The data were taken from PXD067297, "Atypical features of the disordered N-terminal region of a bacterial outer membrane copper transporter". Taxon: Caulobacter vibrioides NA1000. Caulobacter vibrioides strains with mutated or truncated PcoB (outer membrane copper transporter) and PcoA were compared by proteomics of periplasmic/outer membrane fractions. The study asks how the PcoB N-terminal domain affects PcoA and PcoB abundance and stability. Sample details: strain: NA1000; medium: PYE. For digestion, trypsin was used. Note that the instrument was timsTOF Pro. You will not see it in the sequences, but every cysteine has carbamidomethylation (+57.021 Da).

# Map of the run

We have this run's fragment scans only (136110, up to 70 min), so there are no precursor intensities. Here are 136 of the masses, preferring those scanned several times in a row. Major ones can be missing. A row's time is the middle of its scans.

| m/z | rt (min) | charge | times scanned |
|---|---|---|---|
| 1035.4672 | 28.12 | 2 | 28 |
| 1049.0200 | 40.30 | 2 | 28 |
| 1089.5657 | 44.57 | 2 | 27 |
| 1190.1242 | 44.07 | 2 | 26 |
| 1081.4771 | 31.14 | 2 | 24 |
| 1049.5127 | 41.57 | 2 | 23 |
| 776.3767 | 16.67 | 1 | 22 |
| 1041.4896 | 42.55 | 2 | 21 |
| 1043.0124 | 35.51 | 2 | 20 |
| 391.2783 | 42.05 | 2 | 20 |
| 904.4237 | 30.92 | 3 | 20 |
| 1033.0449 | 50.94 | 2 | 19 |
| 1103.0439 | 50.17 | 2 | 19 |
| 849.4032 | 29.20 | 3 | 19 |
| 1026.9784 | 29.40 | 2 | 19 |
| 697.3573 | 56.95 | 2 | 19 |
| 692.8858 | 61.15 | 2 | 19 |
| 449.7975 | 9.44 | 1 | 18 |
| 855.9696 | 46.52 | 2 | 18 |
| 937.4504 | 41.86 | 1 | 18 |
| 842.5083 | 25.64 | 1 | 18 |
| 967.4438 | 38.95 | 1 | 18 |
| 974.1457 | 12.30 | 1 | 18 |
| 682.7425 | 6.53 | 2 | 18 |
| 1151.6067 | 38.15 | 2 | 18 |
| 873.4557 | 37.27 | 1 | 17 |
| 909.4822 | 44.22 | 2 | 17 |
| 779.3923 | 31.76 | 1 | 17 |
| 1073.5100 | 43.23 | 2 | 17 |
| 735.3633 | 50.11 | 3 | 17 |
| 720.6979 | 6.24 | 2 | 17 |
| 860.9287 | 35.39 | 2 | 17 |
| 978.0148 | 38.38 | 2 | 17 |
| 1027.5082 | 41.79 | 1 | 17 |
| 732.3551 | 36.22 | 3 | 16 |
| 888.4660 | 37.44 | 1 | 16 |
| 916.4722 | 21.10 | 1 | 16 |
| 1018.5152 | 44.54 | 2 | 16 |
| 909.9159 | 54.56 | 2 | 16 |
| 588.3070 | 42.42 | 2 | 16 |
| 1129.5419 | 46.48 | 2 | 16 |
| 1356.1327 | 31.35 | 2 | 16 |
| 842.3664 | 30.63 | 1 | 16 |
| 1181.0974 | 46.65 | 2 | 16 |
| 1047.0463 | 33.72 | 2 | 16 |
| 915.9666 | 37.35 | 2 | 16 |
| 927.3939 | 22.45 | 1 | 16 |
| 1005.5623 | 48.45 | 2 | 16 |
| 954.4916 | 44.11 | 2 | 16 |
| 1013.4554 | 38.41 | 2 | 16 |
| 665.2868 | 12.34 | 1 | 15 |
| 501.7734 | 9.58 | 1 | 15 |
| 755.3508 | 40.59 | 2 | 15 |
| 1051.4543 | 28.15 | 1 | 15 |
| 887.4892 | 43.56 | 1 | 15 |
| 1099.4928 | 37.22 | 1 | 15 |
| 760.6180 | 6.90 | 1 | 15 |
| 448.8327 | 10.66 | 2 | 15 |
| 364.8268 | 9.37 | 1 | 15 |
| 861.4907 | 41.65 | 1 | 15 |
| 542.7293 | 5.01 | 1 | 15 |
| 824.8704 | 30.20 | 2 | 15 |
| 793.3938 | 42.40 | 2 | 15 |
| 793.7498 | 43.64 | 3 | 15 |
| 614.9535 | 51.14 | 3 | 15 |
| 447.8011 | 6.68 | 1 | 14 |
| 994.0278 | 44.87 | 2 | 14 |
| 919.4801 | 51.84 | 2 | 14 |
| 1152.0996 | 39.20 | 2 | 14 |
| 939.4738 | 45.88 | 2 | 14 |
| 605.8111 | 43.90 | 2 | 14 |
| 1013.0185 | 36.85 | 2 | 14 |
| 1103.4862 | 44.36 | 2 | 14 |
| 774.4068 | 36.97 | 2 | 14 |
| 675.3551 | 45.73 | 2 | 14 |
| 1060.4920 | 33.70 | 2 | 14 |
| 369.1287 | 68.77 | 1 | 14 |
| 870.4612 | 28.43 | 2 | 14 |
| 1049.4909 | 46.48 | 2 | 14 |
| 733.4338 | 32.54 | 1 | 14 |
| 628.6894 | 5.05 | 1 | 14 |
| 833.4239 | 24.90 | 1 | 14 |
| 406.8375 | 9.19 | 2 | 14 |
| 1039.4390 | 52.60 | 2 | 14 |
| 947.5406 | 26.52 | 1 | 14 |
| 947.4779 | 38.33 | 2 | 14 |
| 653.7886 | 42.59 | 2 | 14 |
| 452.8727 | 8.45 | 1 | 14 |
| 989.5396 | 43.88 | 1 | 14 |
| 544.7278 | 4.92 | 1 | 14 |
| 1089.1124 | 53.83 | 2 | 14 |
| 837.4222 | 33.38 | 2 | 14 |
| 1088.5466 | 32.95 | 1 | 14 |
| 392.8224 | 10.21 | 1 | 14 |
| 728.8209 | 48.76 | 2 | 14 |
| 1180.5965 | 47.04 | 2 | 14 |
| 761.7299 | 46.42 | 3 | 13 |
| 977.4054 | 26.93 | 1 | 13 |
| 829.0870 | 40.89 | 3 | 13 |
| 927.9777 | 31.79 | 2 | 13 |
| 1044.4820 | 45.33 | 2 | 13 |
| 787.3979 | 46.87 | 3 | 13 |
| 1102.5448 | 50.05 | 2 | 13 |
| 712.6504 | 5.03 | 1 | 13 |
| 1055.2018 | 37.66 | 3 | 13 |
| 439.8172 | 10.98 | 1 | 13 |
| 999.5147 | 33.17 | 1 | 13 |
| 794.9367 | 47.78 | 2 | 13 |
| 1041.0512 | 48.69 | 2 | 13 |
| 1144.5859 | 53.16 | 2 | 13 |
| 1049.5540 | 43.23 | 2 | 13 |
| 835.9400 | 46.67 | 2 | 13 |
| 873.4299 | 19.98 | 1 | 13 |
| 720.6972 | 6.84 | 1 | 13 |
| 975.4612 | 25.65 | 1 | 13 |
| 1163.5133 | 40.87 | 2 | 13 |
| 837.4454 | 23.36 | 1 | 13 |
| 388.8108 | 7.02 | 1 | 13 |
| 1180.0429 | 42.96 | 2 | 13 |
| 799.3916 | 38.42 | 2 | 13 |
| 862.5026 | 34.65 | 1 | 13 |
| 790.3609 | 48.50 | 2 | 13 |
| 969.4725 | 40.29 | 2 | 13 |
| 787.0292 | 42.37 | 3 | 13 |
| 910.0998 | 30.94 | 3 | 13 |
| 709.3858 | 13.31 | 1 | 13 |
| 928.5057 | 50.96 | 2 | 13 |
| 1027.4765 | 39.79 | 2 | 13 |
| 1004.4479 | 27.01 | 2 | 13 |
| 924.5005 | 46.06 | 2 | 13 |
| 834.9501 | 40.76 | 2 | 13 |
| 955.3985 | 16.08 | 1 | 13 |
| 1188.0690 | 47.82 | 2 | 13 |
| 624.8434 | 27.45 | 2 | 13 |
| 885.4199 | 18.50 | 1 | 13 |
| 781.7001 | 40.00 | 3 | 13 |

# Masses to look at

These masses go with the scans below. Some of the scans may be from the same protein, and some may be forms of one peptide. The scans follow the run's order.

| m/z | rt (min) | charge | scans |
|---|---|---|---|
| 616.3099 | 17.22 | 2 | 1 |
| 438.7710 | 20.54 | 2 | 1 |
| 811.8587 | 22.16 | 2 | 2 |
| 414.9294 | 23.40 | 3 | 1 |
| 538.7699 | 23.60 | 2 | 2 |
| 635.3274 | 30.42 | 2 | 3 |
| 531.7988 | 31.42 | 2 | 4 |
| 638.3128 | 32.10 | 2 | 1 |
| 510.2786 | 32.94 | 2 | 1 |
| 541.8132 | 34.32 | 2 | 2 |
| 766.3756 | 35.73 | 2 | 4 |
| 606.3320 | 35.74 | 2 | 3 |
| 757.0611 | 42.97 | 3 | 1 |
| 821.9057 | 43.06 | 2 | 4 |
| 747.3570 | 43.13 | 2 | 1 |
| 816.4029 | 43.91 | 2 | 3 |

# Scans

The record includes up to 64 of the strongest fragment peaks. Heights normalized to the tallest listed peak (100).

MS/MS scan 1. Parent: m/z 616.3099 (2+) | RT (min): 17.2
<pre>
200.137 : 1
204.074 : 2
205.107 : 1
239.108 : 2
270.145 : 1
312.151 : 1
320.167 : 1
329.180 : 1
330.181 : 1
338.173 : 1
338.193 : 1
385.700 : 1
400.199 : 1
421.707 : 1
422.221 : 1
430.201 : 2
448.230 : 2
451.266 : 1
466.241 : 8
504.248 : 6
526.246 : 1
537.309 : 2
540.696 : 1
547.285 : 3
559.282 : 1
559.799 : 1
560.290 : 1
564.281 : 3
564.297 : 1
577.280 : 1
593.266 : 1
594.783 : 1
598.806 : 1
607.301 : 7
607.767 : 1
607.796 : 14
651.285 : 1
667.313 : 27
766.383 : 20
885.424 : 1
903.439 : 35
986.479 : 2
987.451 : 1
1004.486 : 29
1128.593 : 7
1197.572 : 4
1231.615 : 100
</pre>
Matches: {"NLTHVYGNGTR": "99%"}
From: ABC transporter ATP-binding protein (CCNA_03681, A0A0H3CDR3)
Assignments:
<pre>
200.137 : 1 (a2)
204.074 : 2 (unknown)
205.107 : 1 (unknown)
239.108 : 2 (unknown)
270.145 : 1 (unknown)
312.151 : 1 (b3-NH3)
320.167 : 1 (unknown)
329.180 : 1 (b3)
330.181 : 1 (unknown)
338.173 : 1 (unknown)
338.193 : 1 (unknown)
385.700 : 1 (unknown)
400.199 : 1 (int(HVY))
421.707 : 1 (unknown)
422.221 : 1 (unknown)
430.201 : 2 (y4-NH3)
448.230 : 2 (b4-H2O)
451.266 : 1 (int(LTHV))
466.241 : 8 (b4)
504.248 : 6 (y5)
526.246 : 1 (unknown)
537.309 : 2 (unknown)
540.696 : 1 (unknown)
547.285 : 3 (unknown)
559.282 : 1 (y10++)
559.799 : 1 (unknown)
560.290 : 1 (unknown)
564.281 : 3 (unknown)
564.297 : 1 (unknown)
577.280 : 1 (unknown)
593.266 : 1 (unknown)
594.783 : 1 (unknown)
598.806 : 1 (unknown)
607.301 : 7 (precursor-H2O++)
607.767 : 1 (unknown)
607.796 : 14 (precursor-NH3++)
651.285 : 1 (unknown)
667.313 : 27 (y6)
766.383 : 20 (y7)
885.424 : 1 (y8-H2O)
903.439 : 35 (y8)
986.479 : 2 (y9-H2O)
987.451 : 1 (y9-NH3)
1004.486 : 29 (y9)
1128.593 : 7 (unknown)
1197.572 : 4 (unknown)
1231.615 : 100 (precursor)
</pre>

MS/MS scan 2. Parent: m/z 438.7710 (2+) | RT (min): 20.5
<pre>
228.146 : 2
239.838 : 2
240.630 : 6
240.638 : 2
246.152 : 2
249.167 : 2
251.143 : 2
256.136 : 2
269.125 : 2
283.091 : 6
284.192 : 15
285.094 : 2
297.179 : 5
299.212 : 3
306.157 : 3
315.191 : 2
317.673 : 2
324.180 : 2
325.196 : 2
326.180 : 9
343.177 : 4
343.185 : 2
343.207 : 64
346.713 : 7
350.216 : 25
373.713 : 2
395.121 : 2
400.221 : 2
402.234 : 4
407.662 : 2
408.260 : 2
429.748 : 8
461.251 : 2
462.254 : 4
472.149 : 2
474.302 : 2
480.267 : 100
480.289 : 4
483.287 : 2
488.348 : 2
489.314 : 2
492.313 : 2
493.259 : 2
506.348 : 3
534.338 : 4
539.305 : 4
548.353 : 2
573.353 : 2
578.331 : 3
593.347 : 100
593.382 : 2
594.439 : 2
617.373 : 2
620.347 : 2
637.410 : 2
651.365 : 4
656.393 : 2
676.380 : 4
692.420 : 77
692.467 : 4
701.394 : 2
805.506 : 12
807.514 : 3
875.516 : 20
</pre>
Matches: {"ALVIHPAR": "99%"}
From: GTPase HflX (hflX, A0A0H3C7H6)
Assignments:
<pre>
228.146 : 2 (y2-H2O)
239.838 : 2 (unknown)
240.630 : 6 (unknown)
240.638 : 2 (y4++)
246.152 : 2 (y2)
249.167 : 2 (unknown)
251.143 : 2 (unknown)
256.136 : 2 (unknown)
269.125 : 2 (unknown)
283.091 : 6 (unknown)
284.192 : 15 (b3)
285.094 : 2 (unknown)
297.179 : 5 (y5++)
299.212 : 3 (unknown)
306.157 : 3 (int(HPA))
315.191 : 2 (unknown)
317.673 : 2 (unknown)
324.180 : 2 (unknown)
325.196 : 2 (y3-H2O)
326.180 : 9 (y3-NH3)
343.177 : 4 (unknown)
343.185 : 2 (unknown)
343.207 : 64 (y3)
346.713 : 7 (y6++)
350.216 : 25 (int(VIH))
373.713 : 2 (unknown)
395.121 : 2 (unknown)
400.221 : 2 (unknown)
402.234 : 4 (unknown)
407.662 : 2 (unknown)
408.260 : 2 (unknown)
429.748 : 8 (unknown)
461.251 : 2 (unknown)
462.254 : 4 (y4-H2O)
472.149 : 2 (unknown)
474.302 : 2 (unknown)
480.267 : 100 (y4)
480.289 : 4 (unknown)
483.287 : 2 (unknown)
488.348 : 2 (unknown)
489.314 : 2 (unknown)
492.313 : 2 (unknown)
493.259 : 2 (unknown)
506.348 : 3 (unknown)
534.338 : 4 (b5)
539.305 : 4 (unknown)
548.353 : 2 (unknown)
573.353 : 2 (unknown)
578.331 : 3 (unknown)
593.347 : 100 (y5)
593.382 : 2 (unknown)
594.439 : 2 (unknown)
617.373 : 2 (unknown)
620.347 : 2 (unknown)
637.410 : 2 (unknown)
651.365 : 4 (unknown)
656.393 : 2 (unknown)
676.380 : 4 (unknown)
692.420 : 77 (y6)
692.467 : 4 (unknown)
701.394 : 2 (unknown)
805.506 : 12 (y7)
807.514 : 3 (unknown)
875.516 : 20 (unknown)
</pre>

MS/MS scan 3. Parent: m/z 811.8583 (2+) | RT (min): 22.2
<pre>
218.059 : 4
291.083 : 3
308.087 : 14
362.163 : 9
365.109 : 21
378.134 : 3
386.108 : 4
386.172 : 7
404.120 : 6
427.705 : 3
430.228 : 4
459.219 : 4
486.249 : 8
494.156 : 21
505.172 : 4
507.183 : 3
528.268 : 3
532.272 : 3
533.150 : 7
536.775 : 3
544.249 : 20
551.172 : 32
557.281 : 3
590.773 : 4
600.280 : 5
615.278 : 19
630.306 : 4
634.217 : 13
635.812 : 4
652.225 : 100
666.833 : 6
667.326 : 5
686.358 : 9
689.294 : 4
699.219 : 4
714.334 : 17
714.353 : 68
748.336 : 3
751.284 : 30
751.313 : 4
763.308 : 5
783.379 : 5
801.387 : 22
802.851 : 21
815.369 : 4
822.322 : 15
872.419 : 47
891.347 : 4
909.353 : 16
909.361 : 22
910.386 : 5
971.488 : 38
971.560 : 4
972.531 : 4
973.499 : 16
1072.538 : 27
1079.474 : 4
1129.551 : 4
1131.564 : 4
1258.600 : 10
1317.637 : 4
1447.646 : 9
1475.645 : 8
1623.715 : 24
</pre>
Matches: {"RNDASAVSAVTGEGCE": "99%"}
From: GTPase HflX (hflX, A0A0H3C7H6)
Assignments:
<pre>
218.059 : 4 (int(GC))
291.083 : 3 (unknown)
308.087 : 14 (y2)
362.163 : 9 (unknown)
365.109 : 21 (y3)
378.134 : 3 (unknown)
386.108 : 4 (unknown)
386.172 : 7 (b3)
404.120 : 6 (int(GEGC))
427.705 : 3 (b9-H2O++)
430.228 : 4 (unknown)
459.219 : 4 (unknown)
486.249 : 8 (b10++)
494.156 : 21 (y4)
505.172 : 4 (unknown)
507.183 : 3 (unknown)
528.268 : 3 (b11-NH3++)
532.272 : 3 (unknown)
533.150 : 7 (unknown)
536.775 : 3 (b11++)
544.249 : 20 (b5)
551.172 : 32 (y5)
557.281 : 3 (unknown)
590.773 : 4 (unknown)
600.280 : 5 (unknown)
615.278 : 19 (b6)
630.306 : 4 (unknown)
634.217 : 13 (y6-H2O)
635.812 : 4 (unknown)
652.225 : 100 (y6)
666.833 : 6 (unknown)
667.326 : 5 (unknown)
686.358 : 9 (a7)
689.294 : 4 (unknown)
699.219 : 4 (unknown)
714.334 : 17 (unknown)
714.353 : 68 (b7)
748.336 : 3 (unknown)
751.284 : 30 (y7)
751.313 : 4 (unknown)
763.308 : 5 (unknown)
783.379 : 5 (b8-H2O)
801.387 : 22 (b8)
802.851 : 21 (precursor-H2O++)
815.369 : 4 (unknown)
822.322 : 15 (y8)
872.419 : 47 (b9)
891.347 : 4 (y9-H2O)
909.353 : 16 (unknown)
909.361 : 22 (y9)
910.386 : 5 (unknown)
971.488 : 38 (b10)
971.560 : 4 (unknown)
972.531 : 4 (unknown)
973.499 : 16 (unknown)
1072.538 : 27 (b11)
1079.474 : 4 (y11)
1129.551 : 4 (b12)
1131.564 : 4 (unknown)
1258.600 : 10 (b13)
1317.637 : 4 (unknown)
1447.646 : 9 (unknown)
1475.645 : 8 (b15)
1623.715 : 24 (unknown)
</pre>

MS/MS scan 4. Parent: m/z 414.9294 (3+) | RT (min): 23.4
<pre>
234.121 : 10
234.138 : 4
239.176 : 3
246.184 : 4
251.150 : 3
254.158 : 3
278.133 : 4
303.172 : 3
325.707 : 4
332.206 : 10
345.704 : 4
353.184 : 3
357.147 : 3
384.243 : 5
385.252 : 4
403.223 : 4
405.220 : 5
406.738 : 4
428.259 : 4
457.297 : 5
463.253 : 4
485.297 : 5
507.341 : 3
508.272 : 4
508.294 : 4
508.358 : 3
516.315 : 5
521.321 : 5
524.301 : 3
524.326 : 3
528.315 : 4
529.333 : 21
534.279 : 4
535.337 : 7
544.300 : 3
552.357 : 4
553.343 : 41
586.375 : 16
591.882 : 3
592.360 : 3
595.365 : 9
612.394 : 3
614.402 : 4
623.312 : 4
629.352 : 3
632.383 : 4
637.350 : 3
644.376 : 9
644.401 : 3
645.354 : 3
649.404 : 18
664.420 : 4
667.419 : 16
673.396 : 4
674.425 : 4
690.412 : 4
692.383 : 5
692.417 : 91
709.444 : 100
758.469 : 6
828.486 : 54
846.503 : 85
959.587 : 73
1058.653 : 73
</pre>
Compared with scan 2, this peptide measures about 366.24 Da heavier. Shifted by that mass: scan 2's y2 to 612.394 (y5 here), y3 to 709.444 (y6 here), y4 to 846.503 (y7 here), y5 to 959.587 (y8 here), y6 to 1058.653 (y9 here).
Matches: {"ALVIHPARPLR": "99%"}
From: GTPase HflX (hflX, A0A0H3C7H6)
Assignments:
<pre>
234.121 : 10 (unknown)
234.138 : 4 (unknown)
239.176 : 3 (unknown)
246.184 : 4 (unknown)
251.150 : 3 (int(IH))
254.158 : 3 (int(RP))
278.133 : 4 (unknown)
303.172 : 3 (unknown)
325.707 : 4 (unknown)
332.206 : 10 (unknown)
345.704 : 4 (unknown)
353.184 : 3 (unknown)
357.147 : 3 (unknown)
384.243 : 5 (unknown)
385.252 : 4 (y3)
403.223 : 4 (unknown)
405.220 : 5 (unknown)
406.738 : 4 (unknown)
428.259 : 4 (unknown)
457.297 : 5 (unknown)
463.253 : 4 (unknown)
485.297 : 5 (unknown)
507.341 : 3 (unknown)
508.272 : 4 (unknown)
508.294 : 4 (unknown)
508.358 : 3 (unknown)
516.315 : 5 (unknown)
521.321 : 5 (y9-NH3++)
524.301 : 3 (unknown)
524.326 : 3 (y4-NH3)
528.315 : 4 (unknown)
529.333 : 21 (unknown)
534.279 : 4 (unknown)
535.337 : 7 (int(PARPL))
544.300 : 3 (unknown)
552.357 : 4 (unknown)
553.343 : 41 (unknown)
586.375 : 16 (y10++)
591.882 : 3 (unknown)
592.360 : 3 (unknown)
595.365 : 9 (y5-NH3)
612.394 : 3 (y5)
614.402 : 4 (unknown)
623.312 : 4 (unknown)
629.352 : 3 (unknown)
632.383 : 4 (unknown)
637.350 : 3 (unknown)
644.376 : 9 (unknown)
644.401 : 3 (unknown)
645.354 : 3 (unknown)
649.404 : 18 (unknown)
664.420 : 4 (unknown)
667.419 : 16 (unknown)
673.396 : 4 (unknown)
674.425 : 4 (unknown)
690.412 : 4 (unknown)
692.383 : 5 (unknown)
692.417 : 91 (y6-NH3)
709.444 : 100 (y6)
758.469 : 6 (unknown)
828.486 : 54 (unknown)
846.503 : 85 (y7)
959.587 : 73 (y8)
1058.653 : 73 (y9)
</pre>

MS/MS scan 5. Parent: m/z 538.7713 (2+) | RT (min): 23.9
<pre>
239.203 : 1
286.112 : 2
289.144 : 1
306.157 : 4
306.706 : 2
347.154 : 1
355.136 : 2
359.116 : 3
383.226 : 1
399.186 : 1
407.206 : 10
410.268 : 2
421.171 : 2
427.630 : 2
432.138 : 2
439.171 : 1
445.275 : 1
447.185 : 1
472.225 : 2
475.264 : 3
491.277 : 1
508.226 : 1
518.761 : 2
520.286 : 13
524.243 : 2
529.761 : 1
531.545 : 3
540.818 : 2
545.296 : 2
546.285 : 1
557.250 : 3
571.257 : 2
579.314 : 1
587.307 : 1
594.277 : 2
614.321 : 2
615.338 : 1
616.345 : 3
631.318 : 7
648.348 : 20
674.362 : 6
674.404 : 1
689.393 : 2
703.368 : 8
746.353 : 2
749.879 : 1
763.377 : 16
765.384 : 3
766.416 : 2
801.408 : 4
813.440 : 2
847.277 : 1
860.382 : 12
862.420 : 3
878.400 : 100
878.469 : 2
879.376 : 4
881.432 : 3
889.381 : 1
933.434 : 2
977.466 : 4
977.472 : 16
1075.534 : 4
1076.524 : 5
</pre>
Matches: {"VVDDQLTMR": "99%"}
From: Chemotaxis receiver domain protein cheYII (CCNA_00446, A0A0H3C4P3)
Assignments:
<pre>
239.203 : 1 (unknown)
286.112 : 2 (unknown)
289.144 : 1 (unknown)
306.157 : 4 (y2)
306.706 : 2 (unknown)
347.154 : 1 (unknown)
355.136 : 2 (unknown)
359.116 : 3 (int(DDQ))
383.226 : 1 (unknown)
399.186 : 1 (unknown)
407.206 : 10 (y3)
410.268 : 2 (unknown)
421.171 : 2 (unknown)
427.630 : 2 (unknown)
432.138 : 2 (unknown)
439.171 : 1 (unknown)
445.275 : 1 (unknown)
447.185 : 1 (unknown)
472.225 : 2 (unknown)
475.264 : 3 (unknown)
491.277 : 1 (unknown)
508.226 : 1 (unknown)
518.761 : 2 (unknown)
520.286 : 13 (y4)
524.243 : 2 (unknown)
529.761 : 1 (precursor-H2O++)
531.545 : 3 (unknown)
540.818 : 2 (unknown)
545.296 : 2 (unknown)
546.285 : 1 (unknown)
557.250 : 3 (b5)
571.257 : 2 (unknown)
579.314 : 1 (unknown)
587.307 : 1 (unknown)
594.277 : 2 (unknown)
614.321 : 2 (unknown)
615.338 : 1 (unknown)
616.345 : 3 (unknown)
631.318 : 7 (y5-NH3)
648.348 : 20 (y5)
674.362 : 6 (unknown)
674.404 : 1 (unknown)
689.393 : 2 (unknown)
703.368 : 8 (unknown)
746.353 : 2 (y6-NH3)
749.879 : 1 (unknown)
763.377 : 16 (y6)
765.384 : 3 (unknown)
766.416 : 2 (unknown)
801.408 : 4 (unknown)
813.440 : 2 (unknown)
847.277 : 1 (unknown)
860.382 : 12 (y7-H2O)
862.420 : 3 (unknown)
878.400 : 100 (y7)
878.469 : 2 (unknown)
879.376 : 4 (unknown)
881.432 : 3 (unknown)
889.381 : 1 (unknown)
933.434 : 2 (unknown)
977.466 : 4 (unknown)
977.472 : 16 (y8)
1075.534 : 4 (unknown)
1076.524 : 5 (unknown)
</pre>

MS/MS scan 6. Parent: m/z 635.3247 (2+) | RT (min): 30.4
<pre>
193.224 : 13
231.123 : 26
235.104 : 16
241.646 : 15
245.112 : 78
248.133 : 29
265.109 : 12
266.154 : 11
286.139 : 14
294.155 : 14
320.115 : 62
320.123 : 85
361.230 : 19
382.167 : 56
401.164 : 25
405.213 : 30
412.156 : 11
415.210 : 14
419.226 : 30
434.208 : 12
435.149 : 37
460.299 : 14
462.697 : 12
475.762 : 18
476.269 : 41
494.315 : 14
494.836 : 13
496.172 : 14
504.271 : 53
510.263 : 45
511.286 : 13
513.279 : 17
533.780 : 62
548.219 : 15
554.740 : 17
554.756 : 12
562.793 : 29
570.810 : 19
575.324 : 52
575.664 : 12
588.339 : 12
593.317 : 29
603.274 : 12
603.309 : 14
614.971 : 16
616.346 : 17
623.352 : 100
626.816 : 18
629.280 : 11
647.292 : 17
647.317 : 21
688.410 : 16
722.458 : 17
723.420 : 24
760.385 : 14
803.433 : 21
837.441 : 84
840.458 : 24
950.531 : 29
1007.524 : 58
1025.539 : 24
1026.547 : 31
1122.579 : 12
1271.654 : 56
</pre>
Matches: {"FGDIDVLKHPE": "99%"}
From: ABC transporter ATP-binding protein (CCNA_03681, A0A0H3CDR3)
Assignments:
<pre>
193.224 : 13 (unknown)
231.123 : 26 (unknown)
235.104 : 16 (unknown)
241.646 : 15 (unknown)
245.112 : 78 (y2)
248.133 : 29 (unknown)
265.109 : 12 (unknown)
266.154 : 11 (unknown)
286.139 : 14 (int(GDI))
294.155 : 14 (unknown)
320.115 : 62 (unknown)
320.123 : 85 (b3)
361.230 : 19 (unknown)
382.167 : 56 (y3)
401.164 : 25 (int(GDID))
405.213 : 30 (unknown)
412.156 : 11 (unknown)
415.210 : 14 (unknown)
419.226 : 30 (y7++)
434.208 : 12 (unknown)
435.149 : 37 (unknown)
460.299 : 14 (unknown)
462.697 : 12 (unknown)
475.762 : 18 (y8++)
476.269 : 41 (unknown)
494.315 : 14 (unknown)
494.836 : 13 (unknown)
496.172 : 14 (unknown)
504.271 : 53 (b9-H2O++)
510.263 : 45 (y4)
511.286 : 13 (unknown)
513.279 : 17 (b9++)
533.780 : 62 (unknown)
548.219 : 15 (unknown)
554.740 : 17 (unknown)
554.756 : 12 (unknown)
562.793 : 29 (unknown)
570.810 : 19 (unknown)
575.324 : 52 (unknown)
575.664 : 12 (unknown)
588.339 : 12 (unknown)
593.317 : 29 (unknown)
603.274 : 12 (unknown)
603.309 : 14 (unknown)
614.971 : 16 (unknown)
616.346 : 17 (unknown)
623.352 : 100 (y5)
626.816 : 18 (precursor-NH3++)
629.280 : 11 (b6-H2O)
647.292 : 17 (b6)
647.317 : 21 (unknown)
688.410 : 16 (unknown)
722.458 : 17 (unknown)
723.420 : 24 (unknown)
760.385 : 14 (b7)
803.433 : 21 (unknown)
837.441 : 84 (y7)
840.458 : 24 (unknown)
950.531 : 29 (y8)
1007.524 : 58 (b9-H2O)
1025.539 : 24 (b9)
1026.547 : 31 (unknown)
1122.579 : 12 (b10)
1271.654 : 56 (unknown)
</pre>

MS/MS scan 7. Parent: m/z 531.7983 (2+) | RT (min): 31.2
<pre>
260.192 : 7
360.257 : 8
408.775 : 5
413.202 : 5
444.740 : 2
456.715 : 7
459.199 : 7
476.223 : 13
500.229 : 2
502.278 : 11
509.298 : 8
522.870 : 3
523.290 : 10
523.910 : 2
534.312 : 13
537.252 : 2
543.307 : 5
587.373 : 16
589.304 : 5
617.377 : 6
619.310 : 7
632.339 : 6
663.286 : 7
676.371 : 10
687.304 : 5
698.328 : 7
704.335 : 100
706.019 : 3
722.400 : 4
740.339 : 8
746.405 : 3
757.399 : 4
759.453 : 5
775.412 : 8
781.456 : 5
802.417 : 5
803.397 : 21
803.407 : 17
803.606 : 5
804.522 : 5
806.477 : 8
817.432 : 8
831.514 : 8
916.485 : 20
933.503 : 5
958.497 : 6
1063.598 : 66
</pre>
Matches: {"RFGDIDVLK": "99%"}
From: ABC transporter ATP-binding protein (CCNA_03681, A0A0H3CDR3)
Assignments:
<pre>
260.192 : 7 (y2)
360.257 : 8 (unknown)
408.775 : 5 (unknown)
413.202 : 5 (unknown)
444.740 : 2 (y8-H2O++)
456.715 : 7 (unknown)
459.199 : 7 (b4-NH3)
476.223 : 13 (b4)
500.229 : 2 (unknown)
502.278 : 11 (unknown)
509.298 : 8 (unknown)
522.870 : 3 (unknown)
523.290 : 10 (precursor-NH3++)
523.910 : 2 (unknown)
534.312 : 13 (unknown)
537.252 : 2 (unknown)
543.307 : 5 (unknown)
587.373 : 16 (y5)
589.304 : 5 (b5)
617.377 : 6 (unknown)
619.310 : 7 (unknown)
632.339 : 6 (unknown)
663.286 : 7 (unknown)
676.371 : 10 (unknown)
687.304 : 5 (b6-NH3)
698.328 : 7 (unknown)
704.335 : 100 (b6)
706.019 : 3 (unknown)
722.400 : 4 (unknown)
740.339 : 8 (unknown)
746.405 : 3 (unknown)
757.399 : 4 (unknown)
759.453 : 5 (unknown)
775.412 : 8 (a7)
781.456 : 5 (unknown)
802.417 : 5 (unknown)
803.397 : 21 (unknown)
803.407 : 17 (b7)
803.606 : 5 (unknown)
804.522 : 5 (unknown)
806.477 : 8 (unknown)
817.432 : 8 (unknown)
831.514 : 8 (unknown)
916.485 : 20 (b8)
933.503 : 5 (unknown)
958.497 : 6 (unknown)
1063.598 : 66 (unknown)
</pre>

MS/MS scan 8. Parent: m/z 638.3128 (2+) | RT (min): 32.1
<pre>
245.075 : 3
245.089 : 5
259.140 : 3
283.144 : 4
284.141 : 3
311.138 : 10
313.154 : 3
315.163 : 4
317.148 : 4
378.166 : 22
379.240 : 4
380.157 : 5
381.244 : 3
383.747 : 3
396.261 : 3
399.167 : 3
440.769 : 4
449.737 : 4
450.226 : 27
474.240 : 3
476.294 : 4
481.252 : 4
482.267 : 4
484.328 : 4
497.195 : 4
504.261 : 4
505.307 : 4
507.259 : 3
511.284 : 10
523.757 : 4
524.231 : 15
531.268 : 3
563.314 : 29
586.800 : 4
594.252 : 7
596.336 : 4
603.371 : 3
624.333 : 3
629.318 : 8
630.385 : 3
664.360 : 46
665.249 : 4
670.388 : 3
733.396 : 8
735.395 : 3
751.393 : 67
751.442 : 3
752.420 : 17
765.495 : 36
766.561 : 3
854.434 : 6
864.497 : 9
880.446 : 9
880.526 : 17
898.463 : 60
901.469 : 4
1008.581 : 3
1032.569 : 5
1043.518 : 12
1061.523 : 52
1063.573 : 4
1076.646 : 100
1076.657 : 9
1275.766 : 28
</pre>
Matches: {"DVYFSTLSSTR": "99%"}
From: ABC transporter ATP-binding protein (CCNA_03681, A0A0H3CDR3)
Assignments:
<pre>
245.075 : 3 (unknown)
245.089 : 5 (unknown)
259.140 : 3 (y2-NH3)
283.144 : 4 (int(YF-CO))
284.141 : 3 (unknown)
311.138 : 10 (int(YF))
313.154 : 3 (unknown)
315.163 : 4 (unknown)
317.148 : 4 (unknown)
378.166 : 22 (b3)
379.240 : 4 (unknown)
380.157 : 5 (unknown)
381.244 : 3 (unknown)
383.747 : 3 (unknown)
396.261 : 3 (unknown)
399.167 : 3 (unknown)
440.769 : 4 (unknown)
449.737 : 4 (y8++)
450.226 : 27 (y4)
474.240 : 3 (unknown)
476.294 : 4 (unknown)
481.252 : 4 (unknown)
482.267 : 4 (unknown)
484.328 : 4 (unknown)
497.195 : 4 (unknown)
504.261 : 4 (unknown)
505.307 : 4 (unknown)
507.259 : 3 (unknown)
511.284 : 10 (unknown)
523.757 : 4 (unknown)
524.231 : 15 (unknown)
531.268 : 3 (y9++)
563.314 : 29 (y5)
586.800 : 4 (unknown)
594.252 : 7 (b5-H2O)
596.336 : 4 (unknown)
603.371 : 3 (unknown)
624.333 : 3 (unknown)
629.318 : 8 (precursor-H2O++)
630.385 : 3 (unknown)
664.360 : 46 (y6)
665.249 : 4 (unknown)
670.388 : 3 (unknown)
733.396 : 8 (unknown)
735.395 : 3 (unknown)
751.393 : 67 (y7)
751.442 : 3 (unknown)
752.420 : 17 (unknown)
765.495 : 36 (unknown)
766.561 : 3 (unknown)
854.434 : 6 (unknown)
864.497 : 9 (unknown)
880.446 : 9 (y8-H2O)
880.526 : 17 (unknown)
898.463 : 60 (y8)
901.469 : 4 (unknown)
1008.581 : 3 (unknown)
1032.569 : 5 (unknown)
1043.518 : 12 (y9-H2O)
1061.523 : 52 (y9)
1063.573 : 4 (unknown)
1076.646 : 100 (unknown)
1076.657 : 9 (unknown)
1275.766 : 28 (unknown)
</pre>

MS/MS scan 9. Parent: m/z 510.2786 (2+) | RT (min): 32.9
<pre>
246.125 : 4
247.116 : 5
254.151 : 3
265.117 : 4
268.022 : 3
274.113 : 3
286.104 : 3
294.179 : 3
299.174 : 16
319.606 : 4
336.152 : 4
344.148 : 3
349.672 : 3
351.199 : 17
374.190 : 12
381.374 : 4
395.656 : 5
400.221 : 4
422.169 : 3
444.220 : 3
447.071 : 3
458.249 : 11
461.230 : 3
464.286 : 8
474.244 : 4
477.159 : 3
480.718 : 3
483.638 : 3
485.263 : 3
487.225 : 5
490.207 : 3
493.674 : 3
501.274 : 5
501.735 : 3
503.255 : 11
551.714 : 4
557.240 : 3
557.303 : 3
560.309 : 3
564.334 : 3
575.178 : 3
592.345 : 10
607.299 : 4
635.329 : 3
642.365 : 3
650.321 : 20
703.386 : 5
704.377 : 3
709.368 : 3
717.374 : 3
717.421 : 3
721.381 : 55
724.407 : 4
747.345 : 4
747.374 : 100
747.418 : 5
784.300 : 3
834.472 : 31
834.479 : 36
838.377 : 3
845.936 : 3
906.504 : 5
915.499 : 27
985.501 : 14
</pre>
Matches: {"NALQ[Deamidated]QIGFK": "99%"}
From: Chemotaxis receiver domain protein cheYII (CCNA_00446, A0A0H3C4P3)
Assignments:
<pre>
246.125 : 4 (unknown)
247.116 : 5 (unknown)
254.151 : 3 (unknown)
265.117 : 4 (unknown)
268.022 : 3 (unknown)
274.113 : 3 (unknown)
286.104 : 3 (unknown)
294.179 : 3 (y2)
299.174 : 16 (b3)
319.606 : 4 (unknown)
336.152 : 4 (unknown)
344.148 : 3 (unknown)
349.672 : 3 (unknown)
351.199 : 17 (y3)
374.190 : 12 (unknown)
381.374 : 4 (unknown)
395.656 : 5 (unknown)
400.221 : 4 (unknown)
422.169 : 3 (unknown)
444.220 : 3 (unknown)
447.071 : 3 (unknown)
458.249 : 11 (unknown)
461.230 : 3 (unknown)
464.286 : 8 (y4)
474.244 : 4 (unknown)
477.159 : 3 (unknown)
480.718 : 3 (unknown)
483.638 : 3 (unknown)
485.263 : 3 (unknown)
487.225 : 5 (unknown)
490.207 : 3 (unknown)
493.674 : 3 (unknown)
501.274 : 5 (precursor-H2O++)
501.735 : 3 (unknown)
503.255 : 11 (unknown)
551.714 : 4 (unknown)
557.240 : 3 (unknown)
557.303 : 3 (unknown)
560.309 : 3 (unknown)
564.334 : 3 (unknown)
575.178 : 3 (unknown)
592.345 : 10 (y5)
607.299 : 4 (unknown)
635.329 : 3 (unknown)
642.365 : 3 (unknown)
650.321 : 20 (unknown)
703.386 : 5 (unknown)
704.377 : 3 (unknown)
709.368 : 3 (unknown)
717.374 : 3 (unknown)
717.421 : 3 (unknown)
721.381 : 55 (y6)
724.407 : 4 (unknown)
747.345 : 4 (unknown)
747.374 : 100 (unknown)
747.418 : 5 (unknown)
784.300 : 3 (unknown)
834.472 : 31 (y7)
834.479 : 36 (unknown)
838.377 : 3 (unknown)
845.936 : 3 (unknown)
906.504 : 5 (unknown)
915.499 : 27 (unknown)
985.501 : 14 (unknown)
</pre>

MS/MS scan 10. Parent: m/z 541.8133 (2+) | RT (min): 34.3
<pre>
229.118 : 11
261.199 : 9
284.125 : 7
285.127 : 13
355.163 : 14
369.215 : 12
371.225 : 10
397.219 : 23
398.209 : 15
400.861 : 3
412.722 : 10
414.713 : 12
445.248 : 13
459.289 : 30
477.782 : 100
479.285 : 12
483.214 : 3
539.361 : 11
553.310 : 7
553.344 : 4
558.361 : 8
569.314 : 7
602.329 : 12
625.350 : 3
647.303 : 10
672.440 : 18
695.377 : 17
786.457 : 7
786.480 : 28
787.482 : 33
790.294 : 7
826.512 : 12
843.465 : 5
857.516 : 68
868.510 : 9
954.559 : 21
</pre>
Matches: {"GAPADLVAQLK": "99%"}
From: ABC transporter ATP-binding protein (CCNA_03681, A0A0H3CDR3)
Assignments:
<pre>
229.118 : 11 (int(DL))
261.199 : 9 (unknown)
284.125 : 7 (int(PAD))
285.127 : 13 (unknown)
355.163 : 14 (int(APAD))
369.215 : 12 (unknown)
371.225 : 10 (y3-NH3)
397.219 : 23 (unknown)
398.209 : 15 (unknown)
400.861 : 3 (unknown)
412.722 : 10 (unknown)
414.713 : 12 (unknown)
445.248 : 13 (unknown)
459.289 : 30 (y4)
477.782 : 100 (y9++)
479.285 : 12 (unknown)
483.214 : 3 (unknown)
539.361 : 11 (unknown)
553.310 : 7 (unknown)
553.344 : 4 (unknown)
558.361 : 8 (y5)
569.314 : 7 (unknown)
602.329 : 12 (unknown)
625.350 : 3 (unknown)
647.303 : 10 (unknown)
672.440 : 18 (unknown)
695.377 : 17 (b8)
786.457 : 7 (unknown)
786.480 : 28 (y7)
787.482 : 33 (unknown)
790.294 : 7 (unknown)
826.512 : 12 (unknown)
843.465 : 5 (unknown)
857.516 : 68 (y8)
868.510 : 9 (unknown)
954.559 : 21 (y9)
</pre>

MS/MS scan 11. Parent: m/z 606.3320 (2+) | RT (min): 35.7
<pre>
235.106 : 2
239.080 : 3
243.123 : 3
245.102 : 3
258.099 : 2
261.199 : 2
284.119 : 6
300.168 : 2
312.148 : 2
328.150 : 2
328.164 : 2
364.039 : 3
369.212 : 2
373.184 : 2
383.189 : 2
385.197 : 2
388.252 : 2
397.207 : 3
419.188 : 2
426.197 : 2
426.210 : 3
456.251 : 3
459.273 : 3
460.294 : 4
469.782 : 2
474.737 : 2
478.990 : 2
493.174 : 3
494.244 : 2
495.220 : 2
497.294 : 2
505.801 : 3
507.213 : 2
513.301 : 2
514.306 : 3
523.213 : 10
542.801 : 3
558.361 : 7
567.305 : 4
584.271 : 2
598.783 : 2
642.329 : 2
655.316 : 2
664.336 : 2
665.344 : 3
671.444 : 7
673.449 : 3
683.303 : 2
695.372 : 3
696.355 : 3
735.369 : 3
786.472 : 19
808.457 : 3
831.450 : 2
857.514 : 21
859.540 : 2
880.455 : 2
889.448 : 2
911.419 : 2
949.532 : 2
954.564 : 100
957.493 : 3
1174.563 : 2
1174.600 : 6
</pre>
Against scan 10, the neutral mass is about 129.04 Da heavier. Recurring here: scan 10's y5, y7, y8 and y9.
Matches: {"EGAPADLVAQLK": "99%"}
From: ABC transporter ATP-binding protein (CCNA_03681, A0A0H3CDR3)
Assignments:
<pre>
235.106 : 2 (unknown)
239.080 : 3 (unknown)
243.123 : 3 (unknown)
245.102 : 3 (unknown)
258.099 : 2 (unknown)
261.199 : 2 (unknown)
284.119 : 6 (unknown)
300.168 : 2 (unknown)
312.148 : 2 (unknown)
328.150 : 2 (unknown)
328.164 : 2 (unknown)
364.039 : 3 (unknown)
369.212 : 2 (unknown)
373.184 : 2 (unknown)
383.189 : 2 (unknown)
385.197 : 2 (unknown)
388.252 : 2 (y3)
397.207 : 3 (int(PADL))
419.188 : 2 (unknown)
426.197 : 2 (b5)
426.210 : 3 (unknown)
456.251 : 3 (unknown)
459.273 : 3 (unknown)
460.294 : 4 (unknown)
469.782 : 2 (unknown)
474.737 : 2 (unknown)
478.990 : 2 (unknown)
493.174 : 3 (unknown)
494.244 : 2 (unknown)
495.220 : 2 (unknown)
497.294 : 2 (unknown)
505.801 : 3 (unknown)
507.213 : 2 (unknown)
513.301 : 2 (y10++)
514.306 : 3 (unknown)
523.213 : 10 (b6-H2O)
542.801 : 3 (unknown)
558.361 : 7 (y5)
567.305 : 4 (unknown)
584.271 : 2 (unknown)
598.783 : 2 (unknown)
642.329 : 2 (unknown)
655.316 : 2 (unknown)
664.336 : 2 (unknown)
665.344 : 3 (unknown)
671.444 : 7 (y6)
673.449 : 3 (unknown)
683.303 : 2 (unknown)
695.372 : 3 (unknown)
696.355 : 3 (unknown)
735.369 : 3 (b8-H2O)
786.472 : 19 (y7)
808.457 : 3 (unknown)
831.450 : 2 (unknown)
857.514 : 21 (y8)
859.540 : 2 (unknown)
880.455 : 2 (unknown)
889.448 : 2 (unknown)
911.419 : 2 (unknown)
949.532 : 2 (unknown)
954.564 : 100 (y9)
957.493 : 3 (unknown)
1174.563 : 2 (unknown)
1174.600 : 6 (unknown)
</pre>

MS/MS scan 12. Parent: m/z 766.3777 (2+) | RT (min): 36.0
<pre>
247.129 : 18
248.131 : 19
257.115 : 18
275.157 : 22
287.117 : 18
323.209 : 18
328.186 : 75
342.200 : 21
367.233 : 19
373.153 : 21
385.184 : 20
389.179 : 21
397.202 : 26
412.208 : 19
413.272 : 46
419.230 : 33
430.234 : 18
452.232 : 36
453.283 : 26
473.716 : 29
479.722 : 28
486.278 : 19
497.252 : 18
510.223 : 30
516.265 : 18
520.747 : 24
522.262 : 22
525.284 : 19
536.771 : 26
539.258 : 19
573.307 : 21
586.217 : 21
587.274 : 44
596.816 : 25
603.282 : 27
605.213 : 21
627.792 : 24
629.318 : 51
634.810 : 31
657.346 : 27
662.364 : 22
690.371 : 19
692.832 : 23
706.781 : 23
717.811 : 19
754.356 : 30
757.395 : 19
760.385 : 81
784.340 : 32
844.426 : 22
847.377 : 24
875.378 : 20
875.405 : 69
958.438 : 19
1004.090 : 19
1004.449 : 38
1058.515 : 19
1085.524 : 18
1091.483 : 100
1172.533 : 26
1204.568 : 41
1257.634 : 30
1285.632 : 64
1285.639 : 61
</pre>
Matches: {"VDLLSEDDREIVE": "99%"}
From: GTPase HflX (hflX, A0A0H3C7H6)
Assignments:
<pre>
247.129 : 18 (y2)
248.131 : 19 (unknown)
257.115 : 18 (unknown)
275.157 : 22 (unknown)
287.117 : 18 (unknown)
323.209 : 18 (unknown)
328.186 : 75 (b3)
342.200 : 21 (y3-H2O)
367.233 : 19 (unknown)
373.153 : 21 (unknown)
385.184 : 20 (unknown)
389.179 : 21 (unknown)
397.202 : 26 (unknown)
412.208 : 19 (unknown)
413.272 : 46 (unknown)
419.230 : 33 (unknown)
430.234 : 18 (unknown)
452.232 : 36 (unknown)
453.283 : 26 (unknown)
473.716 : 29 (unknown)
479.722 : 28 (unknown)
486.278 : 19 (unknown)
497.252 : 18 (unknown)
510.223 : 30 (unknown)
516.265 : 18 (unknown)
520.747 : 24 (unknown)
522.262 : 22 (b9++)
525.284 : 19 (unknown)
536.771 : 26 (unknown)
539.258 : 19 (unknown)
573.307 : 21 (unknown)
586.217 : 21 (unknown)
587.274 : 44 (unknown)
596.816 : 25 (unknown)
603.282 : 27 (unknown)
605.213 : 21 (unknown)
627.792 : 24 (unknown)
629.318 : 51 (unknown)
634.810 : 31 (b11-NH3++)
657.346 : 27 (b6)
662.364 : 22 (unknown)
690.371 : 19 (unknown)
692.832 : 23 (unknown)
706.781 : 23 (unknown)
717.811 : 19 (unknown)
754.356 : 30 (b7-H2O)
757.395 : 19 (unknown)
760.385 : 81 (y6)
784.340 : 32 (unknown)
844.426 : 22 (unknown)
847.377 : 24 (unknown)
875.378 : 20 (unknown)
875.405 : 69 (y7)
958.438 : 19 (unknown)
1004.090 : 19 (unknown)
1004.449 : 38 (y8)
1058.515 : 19 (unknown)
1085.524 : 18 (unknown)
1091.483 : 100 (y9)
1172.533 : 26 (b10)
1204.568 : 41 (y10)
1257.634 : 30 (a11)
1285.632 : 64 (b11)
1285.639 : 61 (unknown)
</pre>

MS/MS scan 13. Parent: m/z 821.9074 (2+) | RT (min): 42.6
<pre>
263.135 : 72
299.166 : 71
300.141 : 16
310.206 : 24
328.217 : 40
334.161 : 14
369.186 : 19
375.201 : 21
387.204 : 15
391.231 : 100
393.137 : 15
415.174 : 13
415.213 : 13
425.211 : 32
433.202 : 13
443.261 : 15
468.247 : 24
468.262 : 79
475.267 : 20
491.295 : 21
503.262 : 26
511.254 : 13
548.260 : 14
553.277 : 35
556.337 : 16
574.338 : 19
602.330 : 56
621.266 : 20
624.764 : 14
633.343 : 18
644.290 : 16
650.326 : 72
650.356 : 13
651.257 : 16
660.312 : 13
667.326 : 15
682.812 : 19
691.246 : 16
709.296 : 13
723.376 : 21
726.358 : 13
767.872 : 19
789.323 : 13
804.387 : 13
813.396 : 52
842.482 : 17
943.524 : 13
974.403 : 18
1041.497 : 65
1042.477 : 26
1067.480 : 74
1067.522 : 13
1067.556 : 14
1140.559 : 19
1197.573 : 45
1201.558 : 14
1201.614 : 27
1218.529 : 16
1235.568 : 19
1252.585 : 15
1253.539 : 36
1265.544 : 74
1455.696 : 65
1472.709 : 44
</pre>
Matches: {"AVQFGVNNYCVKPF": "99%"}
From: Chemotaxis receiver domain protein cheYII (CCNA_00446, A0A0H3C4P3)
Assignments:
<pre>
263.135 : 72 (y2)
299.166 : 71 (b3)
300.141 : 16 (unknown)
310.206 : 24 (unknown)
328.217 : 40 (unknown)
334.161 : 14 (unknown)
369.186 : 19 (unknown)
375.201 : 21 (int(VQF))
387.204 : 15 (unknown)
391.231 : 100 (y3)
393.137 : 15 (unknown)
415.174 : 13 (unknown)
415.213 : 13 (unknown)
425.211 : 32 (unknown)
433.202 : 13 (unknown)
443.261 : 15 (unknown)
468.247 : 24 (unknown)
468.262 : 79 (unknown)
475.267 : 20 (a5)
491.295 : 21 (unknown)
503.262 : 26 (b5)
511.254 : 13 (unknown)
548.260 : 14 (unknown)
553.277 : 35 (unknown)
556.337 : 16 (unknown)
574.338 : 19 (a6)
602.330 : 56 (b6)
621.266 : 20 (unknown)
624.764 : 14 (unknown)
633.343 : 18 (unknown)
644.290 : 16 (unknown)
650.326 : 72 (y5)
650.356 : 13 (unknown)
651.257 : 16 (unknown)
660.312 : 13 (unknown)
667.326 : 15 (unknown)
682.812 : 19 (unknown)
691.246 : 16 (unknown)
709.296 : 13 (unknown)
723.376 : 21 (unknown)
726.358 : 13 (unknown)
767.872 : 19 (unknown)
789.323 : 13 (unknown)
804.387 : 13 (unknown)
813.396 : 52 (y6)
842.482 : 17 (unknown)
943.524 : 13 (unknown)
974.403 : 18 (unknown)
1041.497 : 65 (y8)
1042.477 : 26 (unknown)
1067.480 : 74 (unknown)
1067.522 : 13 (unknown)
1067.556 : 14 (unknown)
1140.559 : 19 (y9)
1197.573 : 45 (y10)
1201.558 : 14 (unknown)
1201.614 : 27 (unknown)
1218.529 : 16 (unknown)
1235.568 : 19 (b11-NH3)
1252.585 : 15 (b11)
1253.539 : 36 (unknown)
1265.544 : 74 (unknown)
1455.696 : 65 (y12-NH3)
1472.709 : 44 (y12)
</pre>

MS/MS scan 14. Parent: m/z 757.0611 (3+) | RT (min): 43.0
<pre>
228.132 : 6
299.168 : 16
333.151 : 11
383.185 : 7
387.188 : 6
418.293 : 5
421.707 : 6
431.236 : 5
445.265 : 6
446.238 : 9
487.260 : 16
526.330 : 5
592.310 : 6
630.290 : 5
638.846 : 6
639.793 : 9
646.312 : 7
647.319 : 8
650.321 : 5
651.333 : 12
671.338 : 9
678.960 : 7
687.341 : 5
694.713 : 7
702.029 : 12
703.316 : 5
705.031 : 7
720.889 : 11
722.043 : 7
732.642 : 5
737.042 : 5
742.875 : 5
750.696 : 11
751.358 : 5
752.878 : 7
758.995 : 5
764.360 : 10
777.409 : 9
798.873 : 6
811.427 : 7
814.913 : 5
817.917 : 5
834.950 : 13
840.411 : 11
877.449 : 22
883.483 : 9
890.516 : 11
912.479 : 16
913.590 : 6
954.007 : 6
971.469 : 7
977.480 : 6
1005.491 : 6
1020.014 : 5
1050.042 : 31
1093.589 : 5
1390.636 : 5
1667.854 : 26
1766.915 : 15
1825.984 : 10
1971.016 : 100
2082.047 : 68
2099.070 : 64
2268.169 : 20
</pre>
Compared with scan 13, the neutral mass is about 626.36 Da heavier. The peaks in common include that scan's b3. Shifted by that mass: that scan's y8 to 1667.854 (y14 here), y9 to 1766.915 (y15 here), y12 to 2099.070 (y18 here).
Matches: {"AVQFGVNNYCVKPFTVQGLK": "90%"}
From: Chemotaxis receiver domain protein cheYII (CCNA_00446, A0A0H3C4P3)
Assignments:
<pre>
228.132 : 6 (int(VQ))
299.168 : 16 (b3)
333.151 : 11 (unknown)
383.185 : 7 (unknown)
387.188 : 6 (unknown)
418.293 : 5 (unknown)
421.707 : 6 (unknown)
431.236 : 5 (unknown)
445.265 : 6 (y8++)
446.238 : 9 (b4)
487.260 : 16 (unknown)
526.330 : 5 (unknown)
592.310 : 6 (unknown)
630.290 : 5 (unknown)
638.846 : 6 (y11++)
639.793 : 9 (unknown)
646.312 : 7 (unknown)
647.319 : 8 (unknown)
650.321 : 5 (unknown)
651.333 : 12 (unknown)
671.338 : 9 (unknown)
678.960 : 7 (unknown)
687.341 : 5 (unknown)
694.713 : 7 (unknown)
702.029 : 12 (unknown)
703.316 : 5 (unknown)
705.031 : 7 (unknown)
720.889 : 11 (unknown)
722.043 : 7 (unknown)
732.642 : 5 (unknown)
737.042 : 5 (unknown)
742.875 : 5 (unknown)
750.696 : 11 (unknown)
751.358 : 5 (unknown)
752.878 : 7 (unknown)
758.995 : 5 (unknown)
764.360 : 10 (unknown)
777.409 : 9 (y13++)
798.873 : 6 (unknown)
811.427 : 7 (unknown)
814.913 : 5 (unknown)
817.917 : 5 (unknown)
834.950 : 13 (unknown)
840.411 : 11 (unknown)
877.449 : 22 (unknown)
883.483 : 9 (unknown)
890.516 : 11 (unknown)
912.479 : 16 (y16++)
913.590 : 6 (unknown)
954.007 : 6 (unknown)
971.469 : 7 (unknown)
977.480 : 6 (y17-NH3++)
1005.491 : 6 (b18++)
1020.014 : 5 (unknown)
1050.042 : 31 (y18++)
1093.589 : 5 (unknown)
1390.636 : 5 (unknown)
1667.854 : 26 (y14)
1766.915 : 15 (y15)
1825.984 : 10 (unknown)
1971.016 : 100 (y17)
2082.047 : 68 (y18-NH3)
2099.070 : 64 (y18)
2268.169 : 20 (unknown)
</pre>

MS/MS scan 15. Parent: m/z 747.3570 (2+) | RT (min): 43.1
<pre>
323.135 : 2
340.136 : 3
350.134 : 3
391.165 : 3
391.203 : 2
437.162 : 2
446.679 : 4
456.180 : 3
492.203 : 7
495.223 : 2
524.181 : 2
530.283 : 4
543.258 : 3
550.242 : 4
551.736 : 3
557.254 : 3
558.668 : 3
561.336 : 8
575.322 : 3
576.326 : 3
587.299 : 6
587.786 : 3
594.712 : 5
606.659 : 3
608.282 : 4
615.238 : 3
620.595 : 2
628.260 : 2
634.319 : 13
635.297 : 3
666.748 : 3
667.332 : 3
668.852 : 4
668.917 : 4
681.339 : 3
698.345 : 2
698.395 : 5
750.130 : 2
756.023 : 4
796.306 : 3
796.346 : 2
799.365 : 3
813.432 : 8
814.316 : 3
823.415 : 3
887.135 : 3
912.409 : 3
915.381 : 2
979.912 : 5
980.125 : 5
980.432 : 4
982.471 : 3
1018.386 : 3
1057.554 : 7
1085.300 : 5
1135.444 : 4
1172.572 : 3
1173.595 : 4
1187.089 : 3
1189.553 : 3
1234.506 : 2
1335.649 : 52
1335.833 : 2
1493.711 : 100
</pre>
Matches: {"SAYDMLDHMAVLK": "99%"}
From: ABC transporter ATP-binding protein (CCNA_03681, A0A0H3CDR3)
Assignments:
<pre>
323.135 : 2 (unknown)
340.136 : 3 (unknown)
350.134 : 3 (int(AYD))
391.165 : 3 (unknown)
391.203 : 2 (unknown)
437.162 : 2 (b4)
446.679 : 4 (unknown)
456.180 : 3 (unknown)
492.203 : 7 (unknown)
495.223 : 2 (unknown)
524.181 : 2 (unknown)
530.283 : 4 (unknown)
543.258 : 3 (unknown)
550.242 : 4 (unknown)
551.736 : 3 (unknown)
557.254 : 3 (unknown)
558.668 : 3 (unknown)
561.336 : 8 (y5)
575.322 : 3 (unknown)
576.326 : 3 (unknown)
587.299 : 6 (unknown)
587.786 : 3 (unknown)
594.712 : 5 (unknown)
606.659 : 3 (unknown)
608.282 : 4 (unknown)
615.238 : 3 (unknown)
620.595 : 2 (unknown)
628.260 : 2 (unknown)
634.319 : 13 (unknown)
635.297 : 3 (unknown)
666.748 : 3 (unknown)
667.332 : 3 (unknown)
668.852 : 4 (unknown)
668.917 : 4 (unknown)
681.339 : 3 (unknown)
698.345 : 2 (unknown)
698.395 : 5 (y6)
750.130 : 2 (unknown)
756.023 : 4 (unknown)
796.306 : 3 (b7)
796.346 : 2 (unknown)
799.365 : 3 (unknown)
813.432 : 8 (y7)
814.316 : 3 (unknown)
823.415 : 3 (unknown)
887.135 : 3 (unknown)
912.409 : 3 (unknown)
915.381 : 2 (b8-H2O)
979.912 : 5 (unknown)
980.125 : 5 (unknown)
980.432 : 4 (unknown)
982.471 : 3 (unknown)
1018.386 : 3 (unknown)
1057.554 : 7 (y9)
1085.300 : 5 (unknown)
1135.444 : 4 (b10)
1172.572 : 3 (y10)
1173.595 : 4 (unknown)
1187.089 : 3 (unknown)
1189.553 : 3 (unknown)
1234.506 : 2 (b11)
1335.649 : 52 (y11)
1335.833 : 2 (unknown)
1493.711 : 100 (unknown)
</pre>

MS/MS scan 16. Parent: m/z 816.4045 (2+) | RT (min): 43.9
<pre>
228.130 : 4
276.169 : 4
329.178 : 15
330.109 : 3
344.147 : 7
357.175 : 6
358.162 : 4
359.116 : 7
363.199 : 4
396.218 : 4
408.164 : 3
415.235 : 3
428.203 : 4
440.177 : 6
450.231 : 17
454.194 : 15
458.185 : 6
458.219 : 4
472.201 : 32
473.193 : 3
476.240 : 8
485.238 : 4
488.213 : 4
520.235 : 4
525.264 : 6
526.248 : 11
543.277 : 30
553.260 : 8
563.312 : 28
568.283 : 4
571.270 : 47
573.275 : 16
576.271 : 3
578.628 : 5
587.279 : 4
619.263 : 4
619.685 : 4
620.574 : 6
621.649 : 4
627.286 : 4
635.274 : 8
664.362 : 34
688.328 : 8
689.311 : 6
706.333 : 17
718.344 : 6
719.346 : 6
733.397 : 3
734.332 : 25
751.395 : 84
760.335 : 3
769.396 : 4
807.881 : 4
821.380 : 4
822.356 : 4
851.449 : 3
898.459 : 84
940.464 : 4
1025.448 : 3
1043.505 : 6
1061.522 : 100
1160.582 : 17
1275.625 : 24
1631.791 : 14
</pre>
Against scan 8, the neutral mass is about 356.18 Da heavier. Shared peaks include that scan's y4, y5, y6, y7, y8 and y9. Shifted by that mass: scan 8's b3 to 734.332 (b7 here).
Matches: {"GGLEDVYFSTLSSTR": "90%"}
From: ABC transporter ATP-binding protein (CCNA_03681, A0A0H3CDR3)
Assignments:
<pre>
228.130 : 4 (unknown)
276.169 : 4 (y2)
329.178 : 15 (a4)
330.109 : 3 (unknown)
344.147 : 7 (unknown)
357.175 : 6 (b4)
358.162 : 4 (int(LED))
359.116 : 7 (unknown)
363.199 : 4 (y3)
396.218 : 4 (unknown)
408.164 : 3 (unknown)
415.235 : 3 (unknown)
428.203 : 4 (unknown)
440.177 : 6 (unknown)
450.231 : 17 (y4)
454.194 : 15 (b5-H2O)
458.185 : 6 (unknown)
458.219 : 4 (unknown)
472.201 : 32 (b5)
473.193 : 3 (unknown)
476.240 : 8 (unknown)
485.238 : 4 (unknown)
488.213 : 4 (unknown)
520.235 : 4 (unknown)
525.264 : 6 (unknown)
526.248 : 11 (unknown)
543.277 : 30 (a6)
553.260 : 8 (b6-H2O)
563.312 : 28 (y5)
568.283 : 4 (unknown)
571.270 : 47 (b6)
573.275 : 16 (unknown)
576.271 : 3 (unknown)
578.628 : 5 (unknown)
587.279 : 4 (unknown)
619.263 : 4 (unknown)
619.685 : 4 (unknown)
620.574 : 6 (unknown)
621.649 : 4 (unknown)
627.286 : 4 (unknown)
635.274 : 8 (unknown)
664.362 : 34 (y6)
688.328 : 8 (unknown)
689.311 : 6 (unknown)
706.333 : 17 (a7)
718.344 : 6 (unknown)
719.346 : 6 (unknown)
733.397 : 3 (unknown)
734.332 : 25 (b7)
751.395 : 84 (y7)
760.335 : 3 (unknown)
769.396 : 4 (unknown)
807.881 : 4 (precursor-NH3++)
821.380 : 4 (unknown)
822.356 : 4 (unknown)
851.449 : 3 (unknown)
898.459 : 84 (y8)
940.464 : 4 (unknown)
1025.448 : 3 (unknown)
1043.505 : 6 (y9-H2O)
1061.522 : 100 (y9)
1160.582 : 17 (y10)
1275.625 : 24 (y11)
1631.791 : 14 (precursor)
</pre>

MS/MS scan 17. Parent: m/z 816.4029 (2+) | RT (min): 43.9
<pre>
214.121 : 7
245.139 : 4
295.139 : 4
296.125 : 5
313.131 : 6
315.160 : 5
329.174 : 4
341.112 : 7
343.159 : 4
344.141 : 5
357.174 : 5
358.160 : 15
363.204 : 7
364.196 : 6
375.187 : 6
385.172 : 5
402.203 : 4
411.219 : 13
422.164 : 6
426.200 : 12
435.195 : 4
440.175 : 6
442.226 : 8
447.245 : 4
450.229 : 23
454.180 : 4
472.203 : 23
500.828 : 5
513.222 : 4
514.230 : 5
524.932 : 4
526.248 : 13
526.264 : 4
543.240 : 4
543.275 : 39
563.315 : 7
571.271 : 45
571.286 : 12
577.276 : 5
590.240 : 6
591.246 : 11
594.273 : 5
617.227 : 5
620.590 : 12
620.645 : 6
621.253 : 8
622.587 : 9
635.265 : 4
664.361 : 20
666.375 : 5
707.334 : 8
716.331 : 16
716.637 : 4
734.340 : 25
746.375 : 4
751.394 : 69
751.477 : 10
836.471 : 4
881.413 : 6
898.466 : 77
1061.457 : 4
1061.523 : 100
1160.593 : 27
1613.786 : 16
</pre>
The same precursor as scan 16 and at about the same time. Recurring here: that scan's y3, y4, y5, y6, y7, y8, y9 and y10.
Matches: {"GGLEDVYFSTLSSTR": "99%"}
From: ABC transporter ATP-binding protein (CCNA_03681, A0A0H3CDR3)
Assignments:
<pre>
214.121 : 7 (unknown)
245.139 : 4 (unknown)
295.139 : 4 (unknown)
296.125 : 5 (unknown)
313.131 : 6 (unknown)
315.160 : 5 (unknown)
329.174 : 4 (unknown)
341.112 : 7 (unknown)
343.159 : 4 (unknown)
344.141 : 5 (unknown)
357.174 : 5 (b4)
358.160 : 15 (int(LED))
363.204 : 7 (y3)
364.196 : 6 (unknown)
375.187 : 6 (unknown)
385.172 : 5 (unknown)
402.203 : 4 (unknown)
411.219 : 13 (unknown)
422.164 : 6 (unknown)
426.200 : 12 (unknown)
435.195 : 4 (unknown)
440.175 : 6 (unknown)
442.226 : 8 (unknown)
447.245 : 4 (unknown)
450.229 : 23 (y4)
454.180 : 4 (unknown)
472.203 : 23 (b5)
500.828 : 5 (unknown)
513.222 : 4 (unknown)
514.230 : 5 (unknown)
524.932 : 4 (unknown)
526.248 : 13 (unknown)
526.264 : 4 (unknown)
543.240 : 4 (unknown)
543.275 : 39 (a6)
563.315 : 7 (y5)
571.271 : 45 (b6)
571.286 : 12 (unknown)
577.276 : 5 (unknown)
590.240 : 6 (unknown)
591.246 : 11 (unknown)
594.273 : 5 (unknown)
617.227 : 5 (unknown)
620.590 : 12 (unknown)
620.645 : 6 (unknown)
621.253 : 8 (unknown)
622.587 : 9 (unknown)
635.265 : 4 (unknown)
664.361 : 20 (y6)
666.375 : 5 (unknown)
707.334 : 8 (unknown)
716.331 : 16 (b7-H2O)
716.637 : 4 (unknown)
734.340 : 25 (b7)
746.375 : 4 (unknown)
751.394 : 69 (y7)
751.477 : 10 (unknown)
836.471 : 4 (unknown)
881.413 : 6 (b8)
898.466 : 77 (y8)
1061.457 : 4 (unknown)
1061.523 : 100 (y9)
1160.593 : 27 (y10)
1613.786 : 16 (unknown)
</pre>

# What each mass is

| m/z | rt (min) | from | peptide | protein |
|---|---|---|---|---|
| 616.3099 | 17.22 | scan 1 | NLTHVYGNGTR | ABC transporter ATP-binding protein (A0A0H3CDR3) |
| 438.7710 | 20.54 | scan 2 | ALVIHPAR | hflX |
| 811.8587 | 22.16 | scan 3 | RNDASAVSAVTGEGCE | hflX |
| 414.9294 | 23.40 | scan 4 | ALVIHPARPLR | hflX |
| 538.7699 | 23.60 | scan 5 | VVDDQLTMR | Chemotaxis receiver domain protein cheYII (A0A0H3C4P3) |
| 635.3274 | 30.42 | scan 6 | FGDIDVLKHPE | ABC transporter ATP-binding protein (A0A0H3CDR3) |
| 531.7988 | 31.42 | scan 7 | RFGDIDVLK | ABC transporter ATP-binding protein (A0A0H3CDR3) |
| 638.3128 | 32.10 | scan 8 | DVYFSTLSSTR | ABC transporter ATP-binding protein (A0A0H3CDR3) |
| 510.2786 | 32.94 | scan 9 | NALQ[Deamidated]QIGFK | Chemotaxis receiver domain protein cheYII (A0A0H3C4P3) |
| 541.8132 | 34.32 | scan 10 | GAPADLVAQLK | ABC transporter ATP-binding protein (A0A0H3CDR3) |
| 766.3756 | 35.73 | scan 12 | VDLLSEDDREIVE | hflX |
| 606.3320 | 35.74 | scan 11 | EGAPADLVAQLK | ABC transporter ATP-binding protein (A0A0H3CDR3) |
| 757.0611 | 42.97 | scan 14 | AVQFGVNNYCVKPFTVQGLK | Chemotaxis receiver domain protein cheYII (A0A0H3C4P3) |
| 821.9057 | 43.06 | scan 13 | AVQFGVNNYCVKPF | Chemotaxis receiver domain protein cheYII (A0A0H3C4P3) |
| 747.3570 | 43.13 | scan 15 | SAYDMLDHMAVLK | ABC transporter ATP-binding protein (A0A0H3CDR3) |
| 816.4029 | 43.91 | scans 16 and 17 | GGLEDVYFSTLSSTR | ABC transporter ATP-binding protein (A0A0H3CDR3) |

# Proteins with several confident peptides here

- Scans 1, 6, 7, 8, 10, 11, 15, 16 and 17: 8 peptides of ABC transporter ATP-binding protein (CCNA_03681, A0A0H3CDR3). These scans cover residues 6-16, 59-70, 90-102, 213-224 and 275-289 of its 294 residues.
- Scans 2, 3, 4 and 12: 4 peptides of GTPase HflX (hflX, A0A0H3C7H6). These scans cover residues 18-28, 338-350 and 355-370 of its 446 residues.
- Scans 5, 9, 13 and 14: 4 peptides of Chemotaxis receiver domain protein cheYII (CCNA_00446, A0A0H3C4P3). These scans cover residues 11-19, 24-32 and 99-118 of its 129 residues.